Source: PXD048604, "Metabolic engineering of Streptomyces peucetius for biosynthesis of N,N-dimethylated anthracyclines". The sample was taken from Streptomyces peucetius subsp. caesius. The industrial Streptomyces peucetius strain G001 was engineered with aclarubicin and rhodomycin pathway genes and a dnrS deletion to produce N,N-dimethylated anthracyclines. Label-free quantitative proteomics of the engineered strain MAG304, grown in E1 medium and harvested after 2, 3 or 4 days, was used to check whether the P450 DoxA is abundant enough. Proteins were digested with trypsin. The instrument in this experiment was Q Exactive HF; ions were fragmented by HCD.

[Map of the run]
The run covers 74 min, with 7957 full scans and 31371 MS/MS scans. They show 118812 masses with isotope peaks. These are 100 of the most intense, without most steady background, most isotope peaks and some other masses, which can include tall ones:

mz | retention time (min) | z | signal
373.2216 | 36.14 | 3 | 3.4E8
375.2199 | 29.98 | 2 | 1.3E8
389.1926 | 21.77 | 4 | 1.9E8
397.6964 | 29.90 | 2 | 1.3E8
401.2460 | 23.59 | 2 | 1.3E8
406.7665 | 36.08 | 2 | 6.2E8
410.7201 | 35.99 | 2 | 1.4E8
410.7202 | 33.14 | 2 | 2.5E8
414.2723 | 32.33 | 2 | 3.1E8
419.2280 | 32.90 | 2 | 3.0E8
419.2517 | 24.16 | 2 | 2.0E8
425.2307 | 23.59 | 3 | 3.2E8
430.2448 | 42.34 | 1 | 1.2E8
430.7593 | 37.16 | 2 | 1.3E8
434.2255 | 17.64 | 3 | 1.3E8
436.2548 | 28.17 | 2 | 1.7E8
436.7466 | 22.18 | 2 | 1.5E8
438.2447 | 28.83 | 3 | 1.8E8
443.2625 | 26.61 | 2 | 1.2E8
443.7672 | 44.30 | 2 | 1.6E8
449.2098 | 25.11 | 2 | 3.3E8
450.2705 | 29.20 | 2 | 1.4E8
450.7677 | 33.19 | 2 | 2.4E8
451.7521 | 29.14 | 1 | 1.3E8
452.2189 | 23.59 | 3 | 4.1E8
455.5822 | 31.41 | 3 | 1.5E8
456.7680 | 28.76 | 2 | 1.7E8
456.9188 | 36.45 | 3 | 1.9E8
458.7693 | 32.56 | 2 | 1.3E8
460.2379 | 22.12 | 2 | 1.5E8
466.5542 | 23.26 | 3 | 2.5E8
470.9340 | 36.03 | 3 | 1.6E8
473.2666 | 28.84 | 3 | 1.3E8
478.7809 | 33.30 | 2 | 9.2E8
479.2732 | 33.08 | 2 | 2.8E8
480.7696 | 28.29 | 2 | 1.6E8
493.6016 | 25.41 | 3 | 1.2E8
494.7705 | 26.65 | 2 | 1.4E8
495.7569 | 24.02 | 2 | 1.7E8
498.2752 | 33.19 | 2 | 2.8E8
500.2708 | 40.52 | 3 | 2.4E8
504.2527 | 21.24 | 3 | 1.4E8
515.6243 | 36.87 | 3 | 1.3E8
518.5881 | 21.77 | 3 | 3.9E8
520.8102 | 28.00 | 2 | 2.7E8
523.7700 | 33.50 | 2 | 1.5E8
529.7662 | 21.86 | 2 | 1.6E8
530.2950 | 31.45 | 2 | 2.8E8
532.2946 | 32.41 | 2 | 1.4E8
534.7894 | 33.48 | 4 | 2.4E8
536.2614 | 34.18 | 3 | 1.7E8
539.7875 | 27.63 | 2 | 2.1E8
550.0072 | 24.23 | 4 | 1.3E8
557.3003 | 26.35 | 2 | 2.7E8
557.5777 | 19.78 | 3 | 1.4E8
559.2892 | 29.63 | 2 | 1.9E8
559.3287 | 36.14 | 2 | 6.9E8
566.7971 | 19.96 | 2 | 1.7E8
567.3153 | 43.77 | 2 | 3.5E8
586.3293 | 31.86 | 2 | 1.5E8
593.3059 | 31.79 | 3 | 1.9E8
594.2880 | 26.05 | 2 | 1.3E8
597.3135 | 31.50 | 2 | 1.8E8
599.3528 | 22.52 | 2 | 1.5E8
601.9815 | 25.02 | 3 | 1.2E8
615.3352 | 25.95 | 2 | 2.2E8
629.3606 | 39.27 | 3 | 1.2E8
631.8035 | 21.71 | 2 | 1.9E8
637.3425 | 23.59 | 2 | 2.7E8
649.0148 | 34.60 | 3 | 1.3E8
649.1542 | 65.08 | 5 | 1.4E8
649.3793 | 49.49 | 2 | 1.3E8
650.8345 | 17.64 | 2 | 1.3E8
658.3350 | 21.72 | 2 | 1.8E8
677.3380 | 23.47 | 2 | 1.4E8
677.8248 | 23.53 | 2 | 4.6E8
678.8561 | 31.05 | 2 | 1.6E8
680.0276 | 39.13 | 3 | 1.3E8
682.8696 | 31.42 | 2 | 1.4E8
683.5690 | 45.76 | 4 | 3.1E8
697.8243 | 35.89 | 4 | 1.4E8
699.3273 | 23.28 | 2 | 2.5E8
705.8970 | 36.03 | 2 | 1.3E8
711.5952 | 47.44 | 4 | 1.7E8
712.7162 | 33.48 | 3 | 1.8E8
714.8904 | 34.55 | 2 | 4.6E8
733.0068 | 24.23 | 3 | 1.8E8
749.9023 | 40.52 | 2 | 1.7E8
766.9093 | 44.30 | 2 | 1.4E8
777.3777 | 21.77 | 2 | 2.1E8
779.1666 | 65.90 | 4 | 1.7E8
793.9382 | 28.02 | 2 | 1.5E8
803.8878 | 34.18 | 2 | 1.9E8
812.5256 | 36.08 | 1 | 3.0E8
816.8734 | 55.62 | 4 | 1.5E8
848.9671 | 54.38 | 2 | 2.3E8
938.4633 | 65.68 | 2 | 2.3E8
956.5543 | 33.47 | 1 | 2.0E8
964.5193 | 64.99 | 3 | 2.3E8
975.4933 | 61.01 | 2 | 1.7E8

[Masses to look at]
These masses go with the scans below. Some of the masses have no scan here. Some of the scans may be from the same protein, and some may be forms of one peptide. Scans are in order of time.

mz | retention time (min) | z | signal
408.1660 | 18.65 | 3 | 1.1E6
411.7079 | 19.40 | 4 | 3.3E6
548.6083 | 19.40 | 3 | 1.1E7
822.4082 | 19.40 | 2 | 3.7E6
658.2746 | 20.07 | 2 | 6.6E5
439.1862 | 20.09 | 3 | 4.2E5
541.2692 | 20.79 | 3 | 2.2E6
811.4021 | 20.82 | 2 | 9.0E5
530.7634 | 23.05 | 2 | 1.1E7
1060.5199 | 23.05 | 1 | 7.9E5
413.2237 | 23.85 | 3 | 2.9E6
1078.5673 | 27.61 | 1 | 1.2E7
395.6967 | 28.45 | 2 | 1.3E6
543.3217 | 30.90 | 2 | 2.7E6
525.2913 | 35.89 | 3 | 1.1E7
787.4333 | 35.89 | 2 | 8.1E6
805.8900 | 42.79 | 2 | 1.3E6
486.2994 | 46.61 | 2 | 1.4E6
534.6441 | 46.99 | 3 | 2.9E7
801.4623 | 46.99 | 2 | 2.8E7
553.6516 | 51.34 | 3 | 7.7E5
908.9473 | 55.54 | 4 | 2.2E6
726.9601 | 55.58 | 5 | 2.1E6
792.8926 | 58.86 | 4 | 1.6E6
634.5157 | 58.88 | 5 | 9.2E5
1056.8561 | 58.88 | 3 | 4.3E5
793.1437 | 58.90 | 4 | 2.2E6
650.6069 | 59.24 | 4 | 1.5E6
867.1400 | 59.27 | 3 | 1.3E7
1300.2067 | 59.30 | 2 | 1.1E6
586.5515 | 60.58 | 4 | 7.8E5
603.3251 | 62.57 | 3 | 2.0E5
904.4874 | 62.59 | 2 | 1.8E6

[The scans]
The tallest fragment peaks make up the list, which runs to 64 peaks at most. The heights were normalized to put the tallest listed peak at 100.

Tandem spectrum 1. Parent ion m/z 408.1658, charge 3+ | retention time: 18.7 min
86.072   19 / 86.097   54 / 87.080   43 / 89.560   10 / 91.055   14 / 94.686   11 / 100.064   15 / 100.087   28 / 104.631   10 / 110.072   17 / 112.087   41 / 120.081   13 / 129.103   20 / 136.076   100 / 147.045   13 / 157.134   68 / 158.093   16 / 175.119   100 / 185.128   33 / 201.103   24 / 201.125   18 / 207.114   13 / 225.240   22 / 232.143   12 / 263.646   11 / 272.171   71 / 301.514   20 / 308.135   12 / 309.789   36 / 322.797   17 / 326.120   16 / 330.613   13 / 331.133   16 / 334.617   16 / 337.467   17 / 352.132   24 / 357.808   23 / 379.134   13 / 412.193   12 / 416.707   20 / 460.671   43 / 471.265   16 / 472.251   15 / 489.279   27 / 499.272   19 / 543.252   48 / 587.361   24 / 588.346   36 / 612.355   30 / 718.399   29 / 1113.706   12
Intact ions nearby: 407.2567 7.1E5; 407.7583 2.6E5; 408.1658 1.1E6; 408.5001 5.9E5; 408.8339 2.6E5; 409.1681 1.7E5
Candidate: no confident match

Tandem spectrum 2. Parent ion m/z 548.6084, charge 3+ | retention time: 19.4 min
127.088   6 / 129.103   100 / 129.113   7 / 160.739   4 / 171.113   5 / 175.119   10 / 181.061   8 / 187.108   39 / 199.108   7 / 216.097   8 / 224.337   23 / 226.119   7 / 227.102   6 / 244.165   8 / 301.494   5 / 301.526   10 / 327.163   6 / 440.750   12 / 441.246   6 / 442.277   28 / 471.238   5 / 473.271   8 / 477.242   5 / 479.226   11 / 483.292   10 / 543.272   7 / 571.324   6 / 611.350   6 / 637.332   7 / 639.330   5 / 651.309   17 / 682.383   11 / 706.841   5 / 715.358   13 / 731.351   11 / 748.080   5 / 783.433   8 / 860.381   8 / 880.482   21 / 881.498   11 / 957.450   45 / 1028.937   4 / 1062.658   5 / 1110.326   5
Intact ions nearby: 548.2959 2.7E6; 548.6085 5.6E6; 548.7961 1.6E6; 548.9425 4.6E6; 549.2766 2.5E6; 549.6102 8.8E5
Candidate: DVKTDKPEC[+57.0215]EPVAR 0.99
Interpreted peaks: 175.119 [y(1)], 442.277 [y(4)], 571.324 [y(5)], 731.351 [y(6)], 860.381 [y(7)], 957.450 [y(8)], 479.226 [y(8)++], 543.272 [y(9)++], 651.309 [y(11)++], 715.358 [y(12)++], 477.242 [y(12)+++], 706.841 [y(12)-NH3++], 187.108 [a(2)], 473.271 [int. KTDK], 129.113 [Imm-R]
Looks chimeric with: SQPTAGAPAAPK/2 at m/z 548.29, with 216.097 [b(2)], 244.165 [y(2)], 483.292 [y(5)], 611.350 [y(7)], 682.383 [y(8)], 783.433 [y(9)], 880.482 [y(10)]

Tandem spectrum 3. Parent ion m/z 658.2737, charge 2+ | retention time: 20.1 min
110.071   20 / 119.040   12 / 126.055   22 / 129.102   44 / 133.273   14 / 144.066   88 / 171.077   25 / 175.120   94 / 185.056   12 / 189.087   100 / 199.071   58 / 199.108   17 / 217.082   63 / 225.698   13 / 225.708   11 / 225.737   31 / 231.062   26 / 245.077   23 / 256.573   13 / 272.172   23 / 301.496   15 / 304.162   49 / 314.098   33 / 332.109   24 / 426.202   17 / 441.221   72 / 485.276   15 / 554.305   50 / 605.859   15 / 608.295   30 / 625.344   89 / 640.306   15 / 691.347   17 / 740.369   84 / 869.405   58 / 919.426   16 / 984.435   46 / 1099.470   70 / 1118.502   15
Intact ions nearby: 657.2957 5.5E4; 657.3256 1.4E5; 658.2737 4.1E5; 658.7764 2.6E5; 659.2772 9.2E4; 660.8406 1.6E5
Candidate: DTDDEDALHER 0.99
From: Phosphoribosylglycinamide formyltransferase (purN, A0ABY6IAF8)
Interpreted peaks: 175.120 [y(1)], 304.162 [y(2)], 441.221 [y(3)], 554.305 [y(4)], 625.344 [y(5)], 740.369 [y(6)], 869.405 [y(7)], 984.435 [y(8)], 1099.470 [y(9)], 217.082 [b(2)], 332.109 [b(3)], 426.202 [y(7)-H2O++], 199.071 [b(2)-H2O], 314.098 [b(3)-H2O], 189.087 [a(2)], 231.062 [int. DD], 245.077 [int. DE], 110.071 [Imm-H]

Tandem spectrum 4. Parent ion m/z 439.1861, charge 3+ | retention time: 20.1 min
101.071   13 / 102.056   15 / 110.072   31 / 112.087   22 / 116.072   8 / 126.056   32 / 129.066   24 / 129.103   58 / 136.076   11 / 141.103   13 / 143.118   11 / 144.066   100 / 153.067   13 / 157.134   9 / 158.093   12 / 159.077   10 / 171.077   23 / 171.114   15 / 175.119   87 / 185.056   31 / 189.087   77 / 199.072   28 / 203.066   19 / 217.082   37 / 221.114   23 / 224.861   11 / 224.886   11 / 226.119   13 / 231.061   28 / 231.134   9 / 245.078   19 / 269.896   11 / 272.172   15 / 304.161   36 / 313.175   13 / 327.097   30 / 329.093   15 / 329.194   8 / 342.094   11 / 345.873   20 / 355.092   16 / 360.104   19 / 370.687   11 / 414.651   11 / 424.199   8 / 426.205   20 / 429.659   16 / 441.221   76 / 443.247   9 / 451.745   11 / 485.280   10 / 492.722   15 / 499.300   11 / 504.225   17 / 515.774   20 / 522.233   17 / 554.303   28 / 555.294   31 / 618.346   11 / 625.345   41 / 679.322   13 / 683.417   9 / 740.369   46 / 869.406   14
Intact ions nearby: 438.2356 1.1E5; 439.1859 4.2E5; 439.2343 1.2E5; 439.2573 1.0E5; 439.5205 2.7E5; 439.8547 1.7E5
Same neutral mass as scan 3, in a different charge state and at about the same time. Recurring here: that scan's b(2), y(1), y(2), y(3), y(4), y(5), y(6) and y(7).
Candidate: DTDDEDALHER 0.99
From: Phosphoribosylglycinamide formyltransferase (purN, A0ABY6IAF8)
Interpreted peaks: 175.119 [y(1)], 304.161 [y(2)], 441.221 [y(3)], 221.114 [y(3)++], 554.303 [y(4)], 625.345 [y(5)], 313.175 [y(5)++], 740.369 [y(6)], 370.687 [y(6)++], 869.406 [y(7)], 492.722 [y(8)++], 217.082 [b(2)], 158.093 [y(1)-NH3], 424.199 [y(3)-NH3], 426.205 [y(7)-H2O++], 199.072 [b(2)-H2O], 189.087 [a(2)], 203.066 [int. DD-CO], 231.061 [int. DD], 245.078 [int. DE], 342.094 [int. DDE-H2O], 360.104 [int. DDE], 102.056 [Imm-E], 110.072 [Imm-H], 112.087 [Imm-R-NH3]

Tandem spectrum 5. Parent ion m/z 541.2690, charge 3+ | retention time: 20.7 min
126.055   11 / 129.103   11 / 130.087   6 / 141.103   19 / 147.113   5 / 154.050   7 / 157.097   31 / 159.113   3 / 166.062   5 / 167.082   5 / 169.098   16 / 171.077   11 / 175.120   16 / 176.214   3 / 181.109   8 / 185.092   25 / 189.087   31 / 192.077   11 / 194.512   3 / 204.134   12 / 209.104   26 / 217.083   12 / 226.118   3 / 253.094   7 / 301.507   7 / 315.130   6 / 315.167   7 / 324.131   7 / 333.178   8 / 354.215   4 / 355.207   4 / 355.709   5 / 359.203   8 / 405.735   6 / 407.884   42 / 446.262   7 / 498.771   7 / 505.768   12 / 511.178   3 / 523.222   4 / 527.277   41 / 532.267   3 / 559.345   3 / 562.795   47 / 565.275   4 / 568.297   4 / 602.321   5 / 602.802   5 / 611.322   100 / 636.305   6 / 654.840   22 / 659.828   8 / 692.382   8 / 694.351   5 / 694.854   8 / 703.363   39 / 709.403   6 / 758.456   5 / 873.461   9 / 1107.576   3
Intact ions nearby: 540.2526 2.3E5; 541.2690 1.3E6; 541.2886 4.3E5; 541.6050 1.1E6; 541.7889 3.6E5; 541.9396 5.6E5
Candidate: SEPSPAGGETPPRPSR 0.99
Interpreted peaks: 175.120 [y(1)], 359.203 [y(3)], 709.403 [y(6)], 355.207 [y(6)++], 405.735 [y(7)++], 498.771 [y(9)++], 527.277 [y(10)++], 562.795 [y(11)++], 611.322 [y(12)++], 654.840 [y(13)++], 703.363 [y(14)++], 217.083 [b(2)], 692.382 [y(6)-NH3], 602.321 [y(12)-H2O++], 602.802 [y(12)-NH3++], 694.351 [y(14)-H2O++], 694.854 [y(14)-NH3++], 189.087 [a(2)], 141.103 [int. PA-CO], 157.097 [int. PS-CO], 167.082 [int. PS-H2O], 169.098 [int. PA], 185.092 [int. PS], 226.118 [int. PAG], 315.130 [int. AGGE]

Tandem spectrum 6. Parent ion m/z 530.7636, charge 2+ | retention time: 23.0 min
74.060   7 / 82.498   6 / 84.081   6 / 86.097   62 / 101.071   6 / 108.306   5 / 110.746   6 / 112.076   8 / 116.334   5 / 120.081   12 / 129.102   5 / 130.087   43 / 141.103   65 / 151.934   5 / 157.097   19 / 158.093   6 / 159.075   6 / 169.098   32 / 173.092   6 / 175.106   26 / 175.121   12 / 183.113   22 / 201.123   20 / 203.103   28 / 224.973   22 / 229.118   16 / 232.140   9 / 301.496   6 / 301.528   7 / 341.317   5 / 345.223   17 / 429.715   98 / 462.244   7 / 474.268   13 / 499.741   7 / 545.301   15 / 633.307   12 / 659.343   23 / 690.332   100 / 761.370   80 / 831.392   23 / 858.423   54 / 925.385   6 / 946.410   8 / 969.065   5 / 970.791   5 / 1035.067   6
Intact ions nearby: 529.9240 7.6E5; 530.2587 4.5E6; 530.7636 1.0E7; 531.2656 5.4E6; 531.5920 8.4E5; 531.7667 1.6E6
Candidate: TTPAGGNTWR 0.99
Interpreted peaks: 175.121 [y(1)], 462.244 [y(3)], 633.307 [y(5)], 690.332 [y(6)], 761.370 [y(7)], 858.423 [y(8)], 429.715 [y(8)++], 203.103 [b(2)], 158.093 [y(1)-NH3], 74.060 [a(1)], 175.106 [a(2)], 141.103 [int. PA-CO], 169.098 [int. PA]

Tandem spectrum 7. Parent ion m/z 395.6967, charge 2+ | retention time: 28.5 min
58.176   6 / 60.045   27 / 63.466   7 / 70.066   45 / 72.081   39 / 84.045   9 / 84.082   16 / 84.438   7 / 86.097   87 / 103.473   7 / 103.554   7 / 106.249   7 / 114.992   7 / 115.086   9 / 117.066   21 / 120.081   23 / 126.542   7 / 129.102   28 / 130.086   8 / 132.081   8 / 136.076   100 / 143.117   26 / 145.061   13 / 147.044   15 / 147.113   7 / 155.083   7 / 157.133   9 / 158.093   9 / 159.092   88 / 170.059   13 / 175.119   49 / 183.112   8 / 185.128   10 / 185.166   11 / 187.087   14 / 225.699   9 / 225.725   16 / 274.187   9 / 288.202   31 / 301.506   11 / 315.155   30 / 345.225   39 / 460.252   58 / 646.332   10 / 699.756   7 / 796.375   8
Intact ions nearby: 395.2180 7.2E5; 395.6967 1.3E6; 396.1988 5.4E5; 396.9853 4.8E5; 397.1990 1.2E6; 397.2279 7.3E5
Candidate: SGWDAVR 0.99
Interpreted peaks: 175.119 [y(1)], 274.187 [y(2)], 345.225 [y(3)], 460.252 [y(4)], 646.332 [y(5)], 145.061 [b(2)], 158.093 [y(1)-NH3], 315.155 [y(5)-NH3++], 60.045 [a(1)], 117.066 [a(2)], 72.081 [Imm-V], 159.092 [Imm-W]

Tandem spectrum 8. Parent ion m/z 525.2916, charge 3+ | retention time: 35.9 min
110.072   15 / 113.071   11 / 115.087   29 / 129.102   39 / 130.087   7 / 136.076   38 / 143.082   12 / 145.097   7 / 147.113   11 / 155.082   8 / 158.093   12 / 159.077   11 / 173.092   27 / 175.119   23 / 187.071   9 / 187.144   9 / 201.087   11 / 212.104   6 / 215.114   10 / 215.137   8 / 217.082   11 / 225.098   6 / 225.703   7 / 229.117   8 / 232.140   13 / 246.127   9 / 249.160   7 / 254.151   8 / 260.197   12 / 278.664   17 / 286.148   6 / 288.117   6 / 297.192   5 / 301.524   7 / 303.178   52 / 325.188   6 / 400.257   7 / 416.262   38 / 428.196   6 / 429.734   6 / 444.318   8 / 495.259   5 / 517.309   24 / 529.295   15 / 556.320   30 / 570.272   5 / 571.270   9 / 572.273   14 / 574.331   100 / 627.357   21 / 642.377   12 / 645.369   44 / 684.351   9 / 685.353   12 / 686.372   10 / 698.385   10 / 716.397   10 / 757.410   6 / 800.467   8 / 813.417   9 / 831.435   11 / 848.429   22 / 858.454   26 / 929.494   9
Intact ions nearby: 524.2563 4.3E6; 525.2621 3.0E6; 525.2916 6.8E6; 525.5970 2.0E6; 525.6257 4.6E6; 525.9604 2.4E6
Candidate: ATKVELTDAAGTLAGR 0.99
Interpreted peaks: 175.119 [y(1)], 232.140 [y(2)], 303.178 [y(3)], 416.262 [y(4)], 517.309 [y(5)], 574.331 [y(6)], 645.369 [y(7)], 831.435 [y(9)], 173.092 [b(2)], 400.257 [b(4)], 529.295 [b(5)], 642.377 [b(6)], 858.454 [b(8)], 429.734 [b(8)++], 929.494 [b(9)], 158.093 [y(1)-NH3], 215.114 [y(2)-NH3], 286.148 [y(3)-NH3], 556.320 [y(6)-H2O], 278.664 [y(6)-H2O++], 627.357 [y(7)-H2O], 813.417 [y(9)-H2O], 155.082 [b(2)-H2O], 145.097 [a(2)], 115.087 [int. AA-CO], 143.082 [int. AA], 159.077 [int. GT], 187.071 [int. DA], 187.144 [int. LT-CO], 215.137 [int. LT], 217.082 [int. TD], 229.117 [int. VE], 288.117 [int. TDA]

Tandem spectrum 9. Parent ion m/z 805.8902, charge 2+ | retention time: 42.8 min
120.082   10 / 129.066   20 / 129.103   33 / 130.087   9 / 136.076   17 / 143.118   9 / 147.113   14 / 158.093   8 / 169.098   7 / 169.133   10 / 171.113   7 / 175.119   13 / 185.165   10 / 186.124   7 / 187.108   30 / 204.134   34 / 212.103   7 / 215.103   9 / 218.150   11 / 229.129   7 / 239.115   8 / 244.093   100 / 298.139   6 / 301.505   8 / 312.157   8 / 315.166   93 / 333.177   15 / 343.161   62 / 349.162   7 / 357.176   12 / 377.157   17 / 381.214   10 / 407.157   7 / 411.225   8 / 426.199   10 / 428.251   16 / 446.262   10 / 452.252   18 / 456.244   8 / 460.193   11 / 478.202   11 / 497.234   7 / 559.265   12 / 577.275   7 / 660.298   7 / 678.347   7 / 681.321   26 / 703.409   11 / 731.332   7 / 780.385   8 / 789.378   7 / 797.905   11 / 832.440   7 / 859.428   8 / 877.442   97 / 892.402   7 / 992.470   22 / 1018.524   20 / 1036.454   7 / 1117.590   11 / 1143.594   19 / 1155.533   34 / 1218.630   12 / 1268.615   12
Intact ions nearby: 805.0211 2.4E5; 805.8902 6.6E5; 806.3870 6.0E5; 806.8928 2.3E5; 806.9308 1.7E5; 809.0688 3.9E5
Candidate: GADVIYDPVGGDAYAK 0.99
From: NADPH:quinone oxidoreductase family protein (OGH68_34455, A0ABY6IIS2)
Interpreted peaks: 147.113 [y(1)], 218.150 [y(2)], 381.214 [y(3)], 452.252 [y(4)], 681.321 [y(7)], 780.385 [y(8)], 877.442 [y(9)], 992.470 [y(10)], 1155.533 [y(11)], 1268.615 [y(12)], 129.066 [b(2)], 244.093 [b(3)], 343.161 [b(4)], 456.244 [b(5)], 129.103 [y(1)-H2O], 130.087 [y(1)-NH3], 859.428 [y(9)-H2O], 315.166 [a(4)], 428.251 [a(5)], 187.108 [int. DV-CO], 215.103 [int. DV], 312.157 [int. DPV], 407.157 [int. GDAY], 426.199 [int. PVGGD], 497.234 [int. PVGGDA], 136.076 [Imm-Y]

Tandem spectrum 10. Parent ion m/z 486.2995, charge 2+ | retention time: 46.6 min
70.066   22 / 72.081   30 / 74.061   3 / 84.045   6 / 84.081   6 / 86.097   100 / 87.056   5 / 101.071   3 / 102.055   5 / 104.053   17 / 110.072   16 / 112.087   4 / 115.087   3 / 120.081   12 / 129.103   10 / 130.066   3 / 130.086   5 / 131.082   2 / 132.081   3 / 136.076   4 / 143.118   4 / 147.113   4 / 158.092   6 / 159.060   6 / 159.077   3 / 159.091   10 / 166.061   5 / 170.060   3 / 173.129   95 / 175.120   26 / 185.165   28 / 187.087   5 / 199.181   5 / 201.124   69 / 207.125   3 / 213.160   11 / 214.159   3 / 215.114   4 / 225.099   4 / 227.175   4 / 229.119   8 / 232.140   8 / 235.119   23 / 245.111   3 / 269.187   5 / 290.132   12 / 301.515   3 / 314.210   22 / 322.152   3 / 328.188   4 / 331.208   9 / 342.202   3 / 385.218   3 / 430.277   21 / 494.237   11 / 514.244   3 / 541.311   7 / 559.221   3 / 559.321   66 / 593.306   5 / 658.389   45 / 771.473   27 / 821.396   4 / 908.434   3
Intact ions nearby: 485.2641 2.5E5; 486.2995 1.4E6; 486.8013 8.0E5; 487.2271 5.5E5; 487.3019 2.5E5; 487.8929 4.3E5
Candidate: SLLVEVVGR 0.99
From: Phosphoribosylglycinamide formyltransferase (purN, A0ABY6IAF8)
Interpreted peaks: 175.120 [y(1)], 232.140 [y(2)], 331.208 [y(3)], 430.277 [y(4)], 559.321 [y(5)], 658.389 [y(6)], 771.473 [y(7)], 201.124 [b(2)], 314.210 [b(3)], 158.092 [y(1)-NH3], 215.114 [y(2)-NH3], 541.311 [y(5)-H2O], 173.129 [a(2)], 185.165 [int. LV-CO], 199.181 [int. LL-CO], 213.160 [int. LV], 227.175 [int. LL], 229.119 [int. VE], 328.188 [int. VEV], 342.202 [int. LVE], 72.081 [Imm-V], 84.045 [Imm-E-H2O], 86.097 [Imm-L/I], 102.055 [Imm-E], 112.087 [Imm-R-NH3]
Looks chimeric with: MWPHSPMVGFDR/3 at m/z 487.23, with 494.237 [y(4)], 593.306 [y(5)], 821.396 [y(7)], 908.434 [y(8)]

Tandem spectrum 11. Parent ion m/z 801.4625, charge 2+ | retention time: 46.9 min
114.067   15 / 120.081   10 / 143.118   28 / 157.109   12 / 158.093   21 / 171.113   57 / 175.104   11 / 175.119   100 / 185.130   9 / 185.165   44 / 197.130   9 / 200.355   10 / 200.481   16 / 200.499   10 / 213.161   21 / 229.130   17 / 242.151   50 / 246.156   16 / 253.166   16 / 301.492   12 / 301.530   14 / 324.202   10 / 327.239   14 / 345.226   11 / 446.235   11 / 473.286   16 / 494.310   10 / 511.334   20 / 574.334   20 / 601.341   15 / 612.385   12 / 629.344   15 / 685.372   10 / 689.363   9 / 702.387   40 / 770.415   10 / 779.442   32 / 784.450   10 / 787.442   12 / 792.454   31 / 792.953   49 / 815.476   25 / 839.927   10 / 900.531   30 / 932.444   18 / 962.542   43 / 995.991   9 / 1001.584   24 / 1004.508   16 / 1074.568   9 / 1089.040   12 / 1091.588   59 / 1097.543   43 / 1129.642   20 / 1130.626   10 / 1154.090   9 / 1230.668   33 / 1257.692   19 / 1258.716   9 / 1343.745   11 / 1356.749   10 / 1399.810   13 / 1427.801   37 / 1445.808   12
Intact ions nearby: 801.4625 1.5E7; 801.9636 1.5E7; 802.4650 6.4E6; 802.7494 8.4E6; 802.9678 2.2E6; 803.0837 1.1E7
Candidate: VAALREFLTQQVAR 0.99
Interpreted peaks: 175.119 [y(1)], 246.156 [y(2)], 345.226 [y(3)], 473.286 [y(4)], 601.341 [y(5)], 702.387 [y(6)], 815.476 [y(7)], 962.542 [y(8)], 1091.588 [y(9)], 171.113 [b(2)], 242.151 [b(3)], 511.334 [b(5)], 787.442 [b(7)], 900.531 [b(8)], 1001.584 [b(9)], 1129.642 [b(10)], 1257.692 [b(11)], 629.344 [b(11)++], 1356.749 [b(12)], 1427.801 [b(13)], 157.109 [y(1)-H2O], 158.093 [y(1)-NH3], 229.130 [y(2)-NH3], 685.372 [y(6)-NH3], 1074.568 [y(9)-NH3], 1230.668 [y(10)-NH3], 1343.745 [y(11)-NH3], 494.310 [b(5)-NH3], 770.415 [b(7)-NH3], 143.118 [a(2)], 1399.810 [a(13)], 792.454 [precursor-H2O++], 792.953 [precursor-NH3++], 185.130 [int. AL], 120.081 [Imm-F]

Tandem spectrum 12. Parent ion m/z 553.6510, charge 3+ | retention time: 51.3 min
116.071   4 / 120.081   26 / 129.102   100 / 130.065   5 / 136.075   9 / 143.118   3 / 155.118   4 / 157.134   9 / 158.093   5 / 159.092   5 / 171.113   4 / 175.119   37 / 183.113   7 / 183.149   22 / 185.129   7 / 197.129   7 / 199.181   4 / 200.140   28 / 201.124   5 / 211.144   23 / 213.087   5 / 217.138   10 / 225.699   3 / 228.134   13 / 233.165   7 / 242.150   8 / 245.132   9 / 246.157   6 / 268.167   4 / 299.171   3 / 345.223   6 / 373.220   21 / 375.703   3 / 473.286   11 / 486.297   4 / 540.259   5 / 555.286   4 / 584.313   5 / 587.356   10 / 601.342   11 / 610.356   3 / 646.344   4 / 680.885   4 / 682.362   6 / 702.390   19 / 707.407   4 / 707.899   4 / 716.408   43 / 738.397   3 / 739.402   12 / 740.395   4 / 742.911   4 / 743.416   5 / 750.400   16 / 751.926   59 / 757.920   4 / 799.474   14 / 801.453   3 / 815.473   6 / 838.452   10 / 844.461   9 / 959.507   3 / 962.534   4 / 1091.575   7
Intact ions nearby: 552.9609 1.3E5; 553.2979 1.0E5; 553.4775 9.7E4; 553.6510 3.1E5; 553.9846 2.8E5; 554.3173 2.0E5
Relative to scan 11, the neutral mass is about 57.02 Da heavier. The peaks in common include that scan's y(2), y(3), y(4), y(5), y(6), y(7), y(8) and y(9). Moved by the same mass: scan 11's b(2) to 228.134, b(3) to 299.171, b(7) to 844.461.
Candidate: [+57.0215]-VAALREFLTQQVAR 0.85
Interpreted peaks: 175.119 [y(1)], 246.157 [y(2)], 345.223 [y(3)], 473.286 [y(4)], 601.342 [y(5)], 702.390 [y(6)], 815.473 [y(7)], 962.534 [y(8)], 1091.575 [y(9)], 680.885 [y(11)++], 716.408 [y(12)++], 751.926 [y(13)++], 228.134 [b(2)], 299.171 [b(3)], 844.461 [b(7)], 707.407 [b(12)++], 742.911 [b(13)++], 158.093 [y(1)-NH3], 584.313 [y(5)-NH3], 707.899 [y(12)-NH3++], 743.416 [y(13)-NH3++], 129.102 [a(1)], 200.140 [a(2)], 143.118 [int. VA-CO], 157.134 [int. AL-CO], 171.113 [int. VA], 185.129 [int. AL], 120.081 [Imm-F]

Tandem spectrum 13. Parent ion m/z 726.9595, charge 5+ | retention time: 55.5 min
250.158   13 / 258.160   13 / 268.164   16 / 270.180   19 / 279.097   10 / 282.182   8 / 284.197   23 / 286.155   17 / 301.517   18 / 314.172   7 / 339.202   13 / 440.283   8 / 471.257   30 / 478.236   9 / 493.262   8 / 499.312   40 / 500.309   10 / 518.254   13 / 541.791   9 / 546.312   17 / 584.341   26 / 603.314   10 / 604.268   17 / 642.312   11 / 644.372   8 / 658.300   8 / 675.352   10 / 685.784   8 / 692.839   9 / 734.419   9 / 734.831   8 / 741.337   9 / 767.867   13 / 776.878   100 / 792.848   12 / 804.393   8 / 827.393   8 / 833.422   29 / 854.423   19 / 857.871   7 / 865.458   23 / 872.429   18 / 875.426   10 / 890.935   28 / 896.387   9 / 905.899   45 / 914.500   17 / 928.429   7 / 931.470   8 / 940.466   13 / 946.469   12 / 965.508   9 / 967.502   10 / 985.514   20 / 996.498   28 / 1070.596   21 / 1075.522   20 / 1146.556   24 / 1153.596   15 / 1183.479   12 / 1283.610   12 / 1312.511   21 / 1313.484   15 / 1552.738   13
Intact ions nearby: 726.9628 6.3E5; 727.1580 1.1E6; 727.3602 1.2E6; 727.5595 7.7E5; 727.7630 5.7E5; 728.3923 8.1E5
Candidate: ALVWSAEATKGEMYDVVDIPATHAEAAEEWRGK 0.90
Interpreted peaks: 546.312 [y(4)], 675.352 [y(5)], 804.393 [y(6)], 875.426 [y(7)], 946.469 [y(8)], 1075.522 [y(9)], 1146.556 [y(10)], 1283.610 [y(11)], 642.312 [y(11)++], 692.839 [y(12)++], 1552.738 [y(14)], 776.878 [y(14)++], 518.254 [y(14)+++], 833.422 [y(15)++], 890.935 [y(16)++], 940.466 [y(17)++], 284.197 [b(3)], 767.867 [y(14)-H2O++], 931.470 [y(17)-H2O++], 282.182 [int. IPA], 314.172 [int. DVV], 478.236 [int. PATHA]
Looks chimeric with: VAVLGVGNVALDVAR/2 at m/z 726.93, with 270.180 [b(3)], 440.283 [b(5)], 644.372 [y(6)], 914.500 [y(9)], 1070.596 [y(11)]

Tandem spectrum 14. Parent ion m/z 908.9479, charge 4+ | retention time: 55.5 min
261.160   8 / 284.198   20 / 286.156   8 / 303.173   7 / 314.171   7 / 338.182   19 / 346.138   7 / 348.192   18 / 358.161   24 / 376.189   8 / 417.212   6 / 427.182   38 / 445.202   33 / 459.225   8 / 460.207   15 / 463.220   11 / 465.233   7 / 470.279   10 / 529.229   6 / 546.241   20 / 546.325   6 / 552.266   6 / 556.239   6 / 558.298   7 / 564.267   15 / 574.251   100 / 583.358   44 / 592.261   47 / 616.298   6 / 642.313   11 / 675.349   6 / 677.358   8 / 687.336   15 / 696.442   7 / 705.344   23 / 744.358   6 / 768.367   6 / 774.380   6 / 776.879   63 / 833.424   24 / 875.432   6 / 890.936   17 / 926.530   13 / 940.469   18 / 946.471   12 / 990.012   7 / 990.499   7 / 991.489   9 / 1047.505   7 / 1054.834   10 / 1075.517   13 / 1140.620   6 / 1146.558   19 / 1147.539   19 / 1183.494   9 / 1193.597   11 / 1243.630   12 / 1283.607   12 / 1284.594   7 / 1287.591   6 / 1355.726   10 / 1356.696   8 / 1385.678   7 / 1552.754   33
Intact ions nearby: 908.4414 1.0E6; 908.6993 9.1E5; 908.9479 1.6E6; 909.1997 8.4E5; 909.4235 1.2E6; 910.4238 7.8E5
Candidate: ALVWSAEATKGEMYDVVDIPATHAEAAEEWRGK picked at isotope +2 0.99
Interpreted peaks: 546.325 [y(4)], 675.349 [y(5)], 338.182 [y(5)++], 875.432 [y(7)], 946.471 [y(8)], 1075.517 [y(9)], 1146.558 [y(10)], 1283.607 [y(11)], 642.313 [y(11)++], 1552.754 [y(14)], 776.879 [y(14)++], 833.424 [y(15)++], 890.936 [y(16)++], 940.469 [y(17)++], 990.012 [y(18)++], 1047.505 [y(19)++], 1287.591 [y(23)++], 284.198 [b(3)], 470.279 [b(4)], 1243.630 [b(12)], 465.233 [y(8)-NH3++], 768.367 [y(14)-NH3++], 314.171 [int. DVV]

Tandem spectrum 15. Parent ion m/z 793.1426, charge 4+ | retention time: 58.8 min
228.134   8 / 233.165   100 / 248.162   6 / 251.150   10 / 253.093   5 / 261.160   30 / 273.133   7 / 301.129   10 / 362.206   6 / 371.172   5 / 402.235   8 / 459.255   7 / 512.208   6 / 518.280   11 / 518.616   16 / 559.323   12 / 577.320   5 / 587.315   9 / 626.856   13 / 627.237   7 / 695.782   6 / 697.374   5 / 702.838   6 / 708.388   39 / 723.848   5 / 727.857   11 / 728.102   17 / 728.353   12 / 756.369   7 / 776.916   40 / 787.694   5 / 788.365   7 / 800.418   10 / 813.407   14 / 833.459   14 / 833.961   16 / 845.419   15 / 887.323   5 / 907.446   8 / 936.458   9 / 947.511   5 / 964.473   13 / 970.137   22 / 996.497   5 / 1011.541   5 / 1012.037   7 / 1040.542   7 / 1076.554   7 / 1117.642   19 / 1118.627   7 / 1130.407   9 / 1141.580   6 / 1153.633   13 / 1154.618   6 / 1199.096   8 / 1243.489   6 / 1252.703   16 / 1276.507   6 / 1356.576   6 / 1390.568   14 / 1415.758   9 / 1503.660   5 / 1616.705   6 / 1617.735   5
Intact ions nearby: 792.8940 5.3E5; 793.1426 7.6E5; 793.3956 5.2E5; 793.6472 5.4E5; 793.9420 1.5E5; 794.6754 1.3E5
Candidate: FITSGEHDMEENILHYVLARPEGAGPGTK picked at isotope +1 0.98
Interpreted peaks: 248.162 [y(2)], 402.235 [y(4)], 459.255 [y(5)], 587.315 [y(7)], 813.407 [y(9)], 1040.542 [y(11)], 1153.633 [y(12)], 577.320 [y(12)++], 1252.703 [y(13)], 626.856 [y(13)++], 1415.758 [y(14)], 708.388 [y(14)++], 776.916 [y(15)++], 518.280 [y(15)+++], 833.459 [y(16)++], 1011.541 [y(19)++], 1141.580 [y(21)++], 1199.096 [y(22)++], 845.419 [y(23)+++], 907.446 [y(25)+++], 936.458 [y(26)+++], 970.137 [y(27)+++], 727.857 [y(27)++++], 261.160 [b(2)], 362.206 [b(3)], 1276.507 [b(11)], 1390.568 [b(12)], 695.782 [b(12)++], 1503.660 [b(13)], 1616.705 [b(14)], 233.165 [a(2)], 228.134 [int. NI], 251.150 [int. LH], 253.093 [int. HD], 273.133 [int. HY-CO], 301.129 [int. HY], 518.616 [y(15)+++ 13C], 728.102 [y(27)++++ 13C], 728.353 [y(27)++++ 13C2], 833.961 [y(16)++ 13C], 1012.037 [y(19)++ 13C]

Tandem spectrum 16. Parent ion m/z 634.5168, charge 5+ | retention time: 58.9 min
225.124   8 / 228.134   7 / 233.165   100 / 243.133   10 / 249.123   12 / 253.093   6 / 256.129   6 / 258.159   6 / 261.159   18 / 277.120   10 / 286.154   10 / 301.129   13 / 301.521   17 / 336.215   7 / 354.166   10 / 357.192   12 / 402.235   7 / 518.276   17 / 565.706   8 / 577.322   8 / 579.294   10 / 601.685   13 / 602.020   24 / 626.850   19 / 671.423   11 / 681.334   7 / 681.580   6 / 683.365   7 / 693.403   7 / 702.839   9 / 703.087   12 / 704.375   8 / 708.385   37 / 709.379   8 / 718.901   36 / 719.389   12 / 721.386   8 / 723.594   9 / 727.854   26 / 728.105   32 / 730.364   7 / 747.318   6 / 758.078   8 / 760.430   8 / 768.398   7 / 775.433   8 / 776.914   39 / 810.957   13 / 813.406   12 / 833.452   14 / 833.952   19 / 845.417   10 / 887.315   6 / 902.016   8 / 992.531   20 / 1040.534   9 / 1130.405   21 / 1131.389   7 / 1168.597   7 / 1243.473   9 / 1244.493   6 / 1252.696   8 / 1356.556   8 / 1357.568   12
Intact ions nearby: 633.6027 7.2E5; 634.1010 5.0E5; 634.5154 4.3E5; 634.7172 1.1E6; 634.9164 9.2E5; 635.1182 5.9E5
Candidate: FITSGEHDMEENILHYVLARPEGAGPGTK 0.90
Interpreted peaks: 402.235 [y(4)], 813.406 [y(9)], 1040.534 [y(11)], 577.322 [y(12)++], 1252.696 [y(13)], 626.850 [y(13)++], 708.385 [y(14)++], 776.914 [y(15)++], 518.276 [y(15)+++], 833.452 [y(16)++], 845.417 [y(23)+++], 261.159 [b(2)], 768.398 [y(15)-NH3++], 233.165 [a(2)], 256.129 [int. PGT], 833.952 [y(16)++ 13C]

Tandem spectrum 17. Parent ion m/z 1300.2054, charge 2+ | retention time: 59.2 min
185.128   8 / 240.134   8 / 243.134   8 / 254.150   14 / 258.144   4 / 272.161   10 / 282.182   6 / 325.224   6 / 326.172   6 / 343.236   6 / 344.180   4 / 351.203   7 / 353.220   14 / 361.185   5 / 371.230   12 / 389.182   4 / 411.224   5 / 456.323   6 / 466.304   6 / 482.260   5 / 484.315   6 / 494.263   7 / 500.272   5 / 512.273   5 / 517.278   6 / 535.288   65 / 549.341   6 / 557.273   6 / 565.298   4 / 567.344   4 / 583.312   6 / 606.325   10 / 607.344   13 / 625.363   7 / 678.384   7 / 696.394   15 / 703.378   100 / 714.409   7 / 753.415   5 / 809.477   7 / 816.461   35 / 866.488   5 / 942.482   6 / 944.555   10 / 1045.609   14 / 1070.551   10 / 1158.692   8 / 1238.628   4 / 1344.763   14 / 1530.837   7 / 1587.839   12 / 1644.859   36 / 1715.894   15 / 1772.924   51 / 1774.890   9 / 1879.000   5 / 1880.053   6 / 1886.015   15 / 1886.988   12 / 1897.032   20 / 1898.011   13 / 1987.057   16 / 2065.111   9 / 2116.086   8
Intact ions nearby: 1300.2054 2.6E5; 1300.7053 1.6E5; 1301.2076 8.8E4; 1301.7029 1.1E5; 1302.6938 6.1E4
Candidate: LASVLETLGAGGGEGEITKLPAPSGFK 0.99
Interpreted peaks: 351.203 [y(3)], 535.288 [y(5)], 606.325 [y(6)], 703.378 [y(7)], 816.461 [y(8)], 944.555 [y(9)], 1045.609 [y(10)], 1158.692 [y(11)], 1344.763 [y(13)], 1530.837 [y(15)], 1587.839 [y(16)], 1644.859 [y(17)], 1715.894 [y(18)], 1772.924 [y(19)], 1886.015 [y(20)], 1987.057 [y(21)], 2116.086 [y(22)], 185.128 [b(2)], 272.161 [b(3)], 371.230 [b(4)], 484.315 [b(5)], 714.409 [b(7)], 1897.032 [b(20)], 2065.111 [b(22)], 517.278 [y(5)-H2O], 254.150 [b(3)-H2O], 353.220 [b(4)-H2O], 466.304 [b(5)-H2O], 696.394 [b(7)-H2O], 809.477 [b(8)-H2O], 866.488 [b(9)-H2O], 1879.000 [b(20)-H2O], 343.236 [a(4)], 456.323 [a(5)], 240.134 [int. ASV-H2O], 243.134 [int. LE], 258.144 [int. ASV], 282.182 [int. LPA], 326.172 [int. LET-H2O], 344.180 [int. LET], 389.182 [int. PSGF], 557.273 [int. PAPSGF]

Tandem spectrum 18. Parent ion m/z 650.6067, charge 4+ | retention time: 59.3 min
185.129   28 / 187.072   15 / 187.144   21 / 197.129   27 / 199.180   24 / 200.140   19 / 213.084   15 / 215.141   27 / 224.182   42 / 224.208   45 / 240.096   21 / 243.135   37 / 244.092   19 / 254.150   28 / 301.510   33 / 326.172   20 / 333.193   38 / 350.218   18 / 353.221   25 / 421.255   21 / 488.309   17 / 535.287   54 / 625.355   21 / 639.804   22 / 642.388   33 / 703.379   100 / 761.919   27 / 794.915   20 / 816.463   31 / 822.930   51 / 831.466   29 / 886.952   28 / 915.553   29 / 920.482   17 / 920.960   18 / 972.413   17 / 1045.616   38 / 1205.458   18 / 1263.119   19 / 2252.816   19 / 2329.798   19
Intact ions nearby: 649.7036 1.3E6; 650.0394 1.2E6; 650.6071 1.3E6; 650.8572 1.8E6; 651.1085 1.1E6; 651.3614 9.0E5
The same neutral mass as scan 17, at another charge and at about the same time. Shared peaks include scan 17's b(2), y(5), y(7) and y(8).
Candidate: LASVLETLGAGGGEGEITKLPAPSGFK 0.90
Interpreted peaks: 535.287 [y(5)], 703.379 [y(7)], 816.463 [y(8)], 822.930 [y(17)++], 185.129 [b(2)], 333.193 [y(3)-H2O], 254.150 [b(3)-H2O], 353.221 [b(4)-H2O], 244.092 [int. GGE]

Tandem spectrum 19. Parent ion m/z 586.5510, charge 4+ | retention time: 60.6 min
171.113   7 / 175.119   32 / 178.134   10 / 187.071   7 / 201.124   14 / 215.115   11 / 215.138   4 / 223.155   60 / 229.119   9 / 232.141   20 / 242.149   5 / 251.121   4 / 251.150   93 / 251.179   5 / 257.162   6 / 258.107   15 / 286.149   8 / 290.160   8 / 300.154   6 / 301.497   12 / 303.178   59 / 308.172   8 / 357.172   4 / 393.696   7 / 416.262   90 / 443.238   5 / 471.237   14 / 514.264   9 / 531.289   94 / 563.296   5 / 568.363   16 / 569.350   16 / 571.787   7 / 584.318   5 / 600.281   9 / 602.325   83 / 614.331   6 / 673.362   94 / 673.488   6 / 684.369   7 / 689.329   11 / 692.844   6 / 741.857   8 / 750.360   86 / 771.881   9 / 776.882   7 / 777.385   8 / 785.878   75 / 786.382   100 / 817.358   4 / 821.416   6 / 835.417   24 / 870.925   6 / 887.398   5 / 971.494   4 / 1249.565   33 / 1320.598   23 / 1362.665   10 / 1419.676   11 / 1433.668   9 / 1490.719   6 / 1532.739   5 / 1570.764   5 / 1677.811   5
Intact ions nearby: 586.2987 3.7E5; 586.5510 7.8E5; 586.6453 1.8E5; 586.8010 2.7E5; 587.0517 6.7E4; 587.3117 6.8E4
Candidate: unidentified

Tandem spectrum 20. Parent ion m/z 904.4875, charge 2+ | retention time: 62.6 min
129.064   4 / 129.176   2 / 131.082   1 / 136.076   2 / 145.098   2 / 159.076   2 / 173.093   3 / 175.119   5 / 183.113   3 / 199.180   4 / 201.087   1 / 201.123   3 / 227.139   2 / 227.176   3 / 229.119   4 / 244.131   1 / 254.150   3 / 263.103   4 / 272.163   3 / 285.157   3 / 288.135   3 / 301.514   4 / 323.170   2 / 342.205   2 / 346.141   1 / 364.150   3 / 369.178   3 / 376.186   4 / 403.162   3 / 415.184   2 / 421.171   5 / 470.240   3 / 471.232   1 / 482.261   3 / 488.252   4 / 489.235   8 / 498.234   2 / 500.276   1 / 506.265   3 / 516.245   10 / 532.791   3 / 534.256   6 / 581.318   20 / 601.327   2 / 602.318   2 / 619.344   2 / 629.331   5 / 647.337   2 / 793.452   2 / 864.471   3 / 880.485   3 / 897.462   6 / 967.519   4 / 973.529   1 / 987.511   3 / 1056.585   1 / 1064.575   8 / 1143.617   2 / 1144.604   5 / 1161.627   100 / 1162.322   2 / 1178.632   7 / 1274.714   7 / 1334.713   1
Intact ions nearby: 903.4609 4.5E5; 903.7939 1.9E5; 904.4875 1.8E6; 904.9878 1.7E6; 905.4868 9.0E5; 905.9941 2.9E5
Candidate: GTFDLLPPSSATYLAVR 0.99
Interpreted peaks: 175.119 [y(1)], 793.452 [y(7)], 880.485 [y(8)], 967.519 [y(9)], 1064.575 [y(10)], 532.791 [y(10)++], 1161.627 [y(11)], 581.318 [y(11)++], 1274.714 [y(12)], 159.076 [b(2)], 421.171 [b(4)], 534.256 [b(5)], 647.337 [b(6)], 1143.617 [y(11)-H2O], 1144.604 [y(11)-NH3], 288.135 [b(3)-H2O], 403.162 [b(4)-H2O], 516.245 [b(5)-H2O], 629.331 [b(6)-H2O], 131.082 [a(2)], 506.265 [a(5)], 619.344 [a(6)], 145.098 [int. AT-CO], 173.093 [int. AT], 199.180 [int. LL-CO], 201.123 [int. DL-CO], 227.176 [int. LL], 229.119 [int. DL], 263.103 [int. FD], 342.205 [int. DLL], 346.141 [int. TFD-H2O], 364.150 [int. TFD], 369.178 [int. PPSS], 376.186 [int. FDL], 136.076 [Imm-Y]

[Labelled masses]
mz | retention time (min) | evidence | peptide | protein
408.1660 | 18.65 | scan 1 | unknown | -
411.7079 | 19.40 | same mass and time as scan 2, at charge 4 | DVKTDKPEC[+57.0215]EPVAR | -
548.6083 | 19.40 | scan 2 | DVKTDKPEC[+57.0215]EPVAR | -
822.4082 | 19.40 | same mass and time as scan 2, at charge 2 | DVKTDKPEC[+57.0215]EPVAR | -
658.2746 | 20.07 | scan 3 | DTDDEDALHER | purN
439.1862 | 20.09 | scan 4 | DTDDEDALHER | purN
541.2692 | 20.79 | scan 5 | SEPSPAGGETPPRPSR | -
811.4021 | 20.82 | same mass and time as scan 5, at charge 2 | SEPSPAGGETPPRPSR | -
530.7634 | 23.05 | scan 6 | TTPAGGNTWR | -
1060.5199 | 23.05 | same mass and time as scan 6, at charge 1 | TTPAGGNTWR | -
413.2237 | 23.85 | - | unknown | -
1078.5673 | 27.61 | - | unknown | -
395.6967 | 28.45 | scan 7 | SGWDAVR | -
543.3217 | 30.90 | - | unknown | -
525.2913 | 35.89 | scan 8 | ATKVELTDAAGTLAGR | -
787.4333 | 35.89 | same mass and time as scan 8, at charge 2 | ATKVELTDAAGTLAGR | -
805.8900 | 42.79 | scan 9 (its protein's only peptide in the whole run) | GADVIYDPVGGDAYAK | NADPH:quinone oxidoreductase family protein (A0ABY6IIS2) (rests on one peptide)
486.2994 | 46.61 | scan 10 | SLLVEVVGR | purN
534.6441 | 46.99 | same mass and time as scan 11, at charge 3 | VAALREFLTQQVAR | -
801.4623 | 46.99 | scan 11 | VAALREFLTQQVAR | -
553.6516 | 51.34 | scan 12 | [+57.0215]-VAALREFLTQQVAR | -
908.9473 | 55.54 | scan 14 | ALVWSAEATKGEMYDVVDIPATHAEAAEEWRGK picked at isotope +2 | -
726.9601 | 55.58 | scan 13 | ALVWSAEATKGEMYDVVDIPATHAEAAEEWRGK | -
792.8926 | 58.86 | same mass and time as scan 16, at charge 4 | FITSGEHDMEENILHYVLARPEGAGPGTK | -
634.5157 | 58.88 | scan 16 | FITSGEHDMEENILHYVLARPEGAGPGTK | -
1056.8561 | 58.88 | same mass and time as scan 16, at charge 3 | FITSGEHDMEENILHYVLARPEGAGPGTK | -
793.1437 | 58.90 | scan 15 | FITSGEHDMEENILHYVLARPEGAGPGTK picked at isotope +1 | -
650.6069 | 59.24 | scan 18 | LASVLETLGAGGGEGEITKLPAPSGFK | -
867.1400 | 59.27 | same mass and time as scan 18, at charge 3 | LASVLETLGAGGGEGEITKLPAPSGFK | -
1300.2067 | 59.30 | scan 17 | LASVLETLGAGGGEGEITKLPAPSGFK | -
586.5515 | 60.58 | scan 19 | unknown | -
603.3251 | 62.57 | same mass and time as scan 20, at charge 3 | GTFDLLPPSSATYLAVR | -
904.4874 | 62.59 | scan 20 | GTFDLLPPSSATYLAVR | -

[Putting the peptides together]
- Scans 3, 4 and 10: 2 peptides of Phosphoribosylglycinamide formyltransferase (purN, A0ABY6IAF8). These scans cover residues 163-173 and 180-188 of its 205 residues.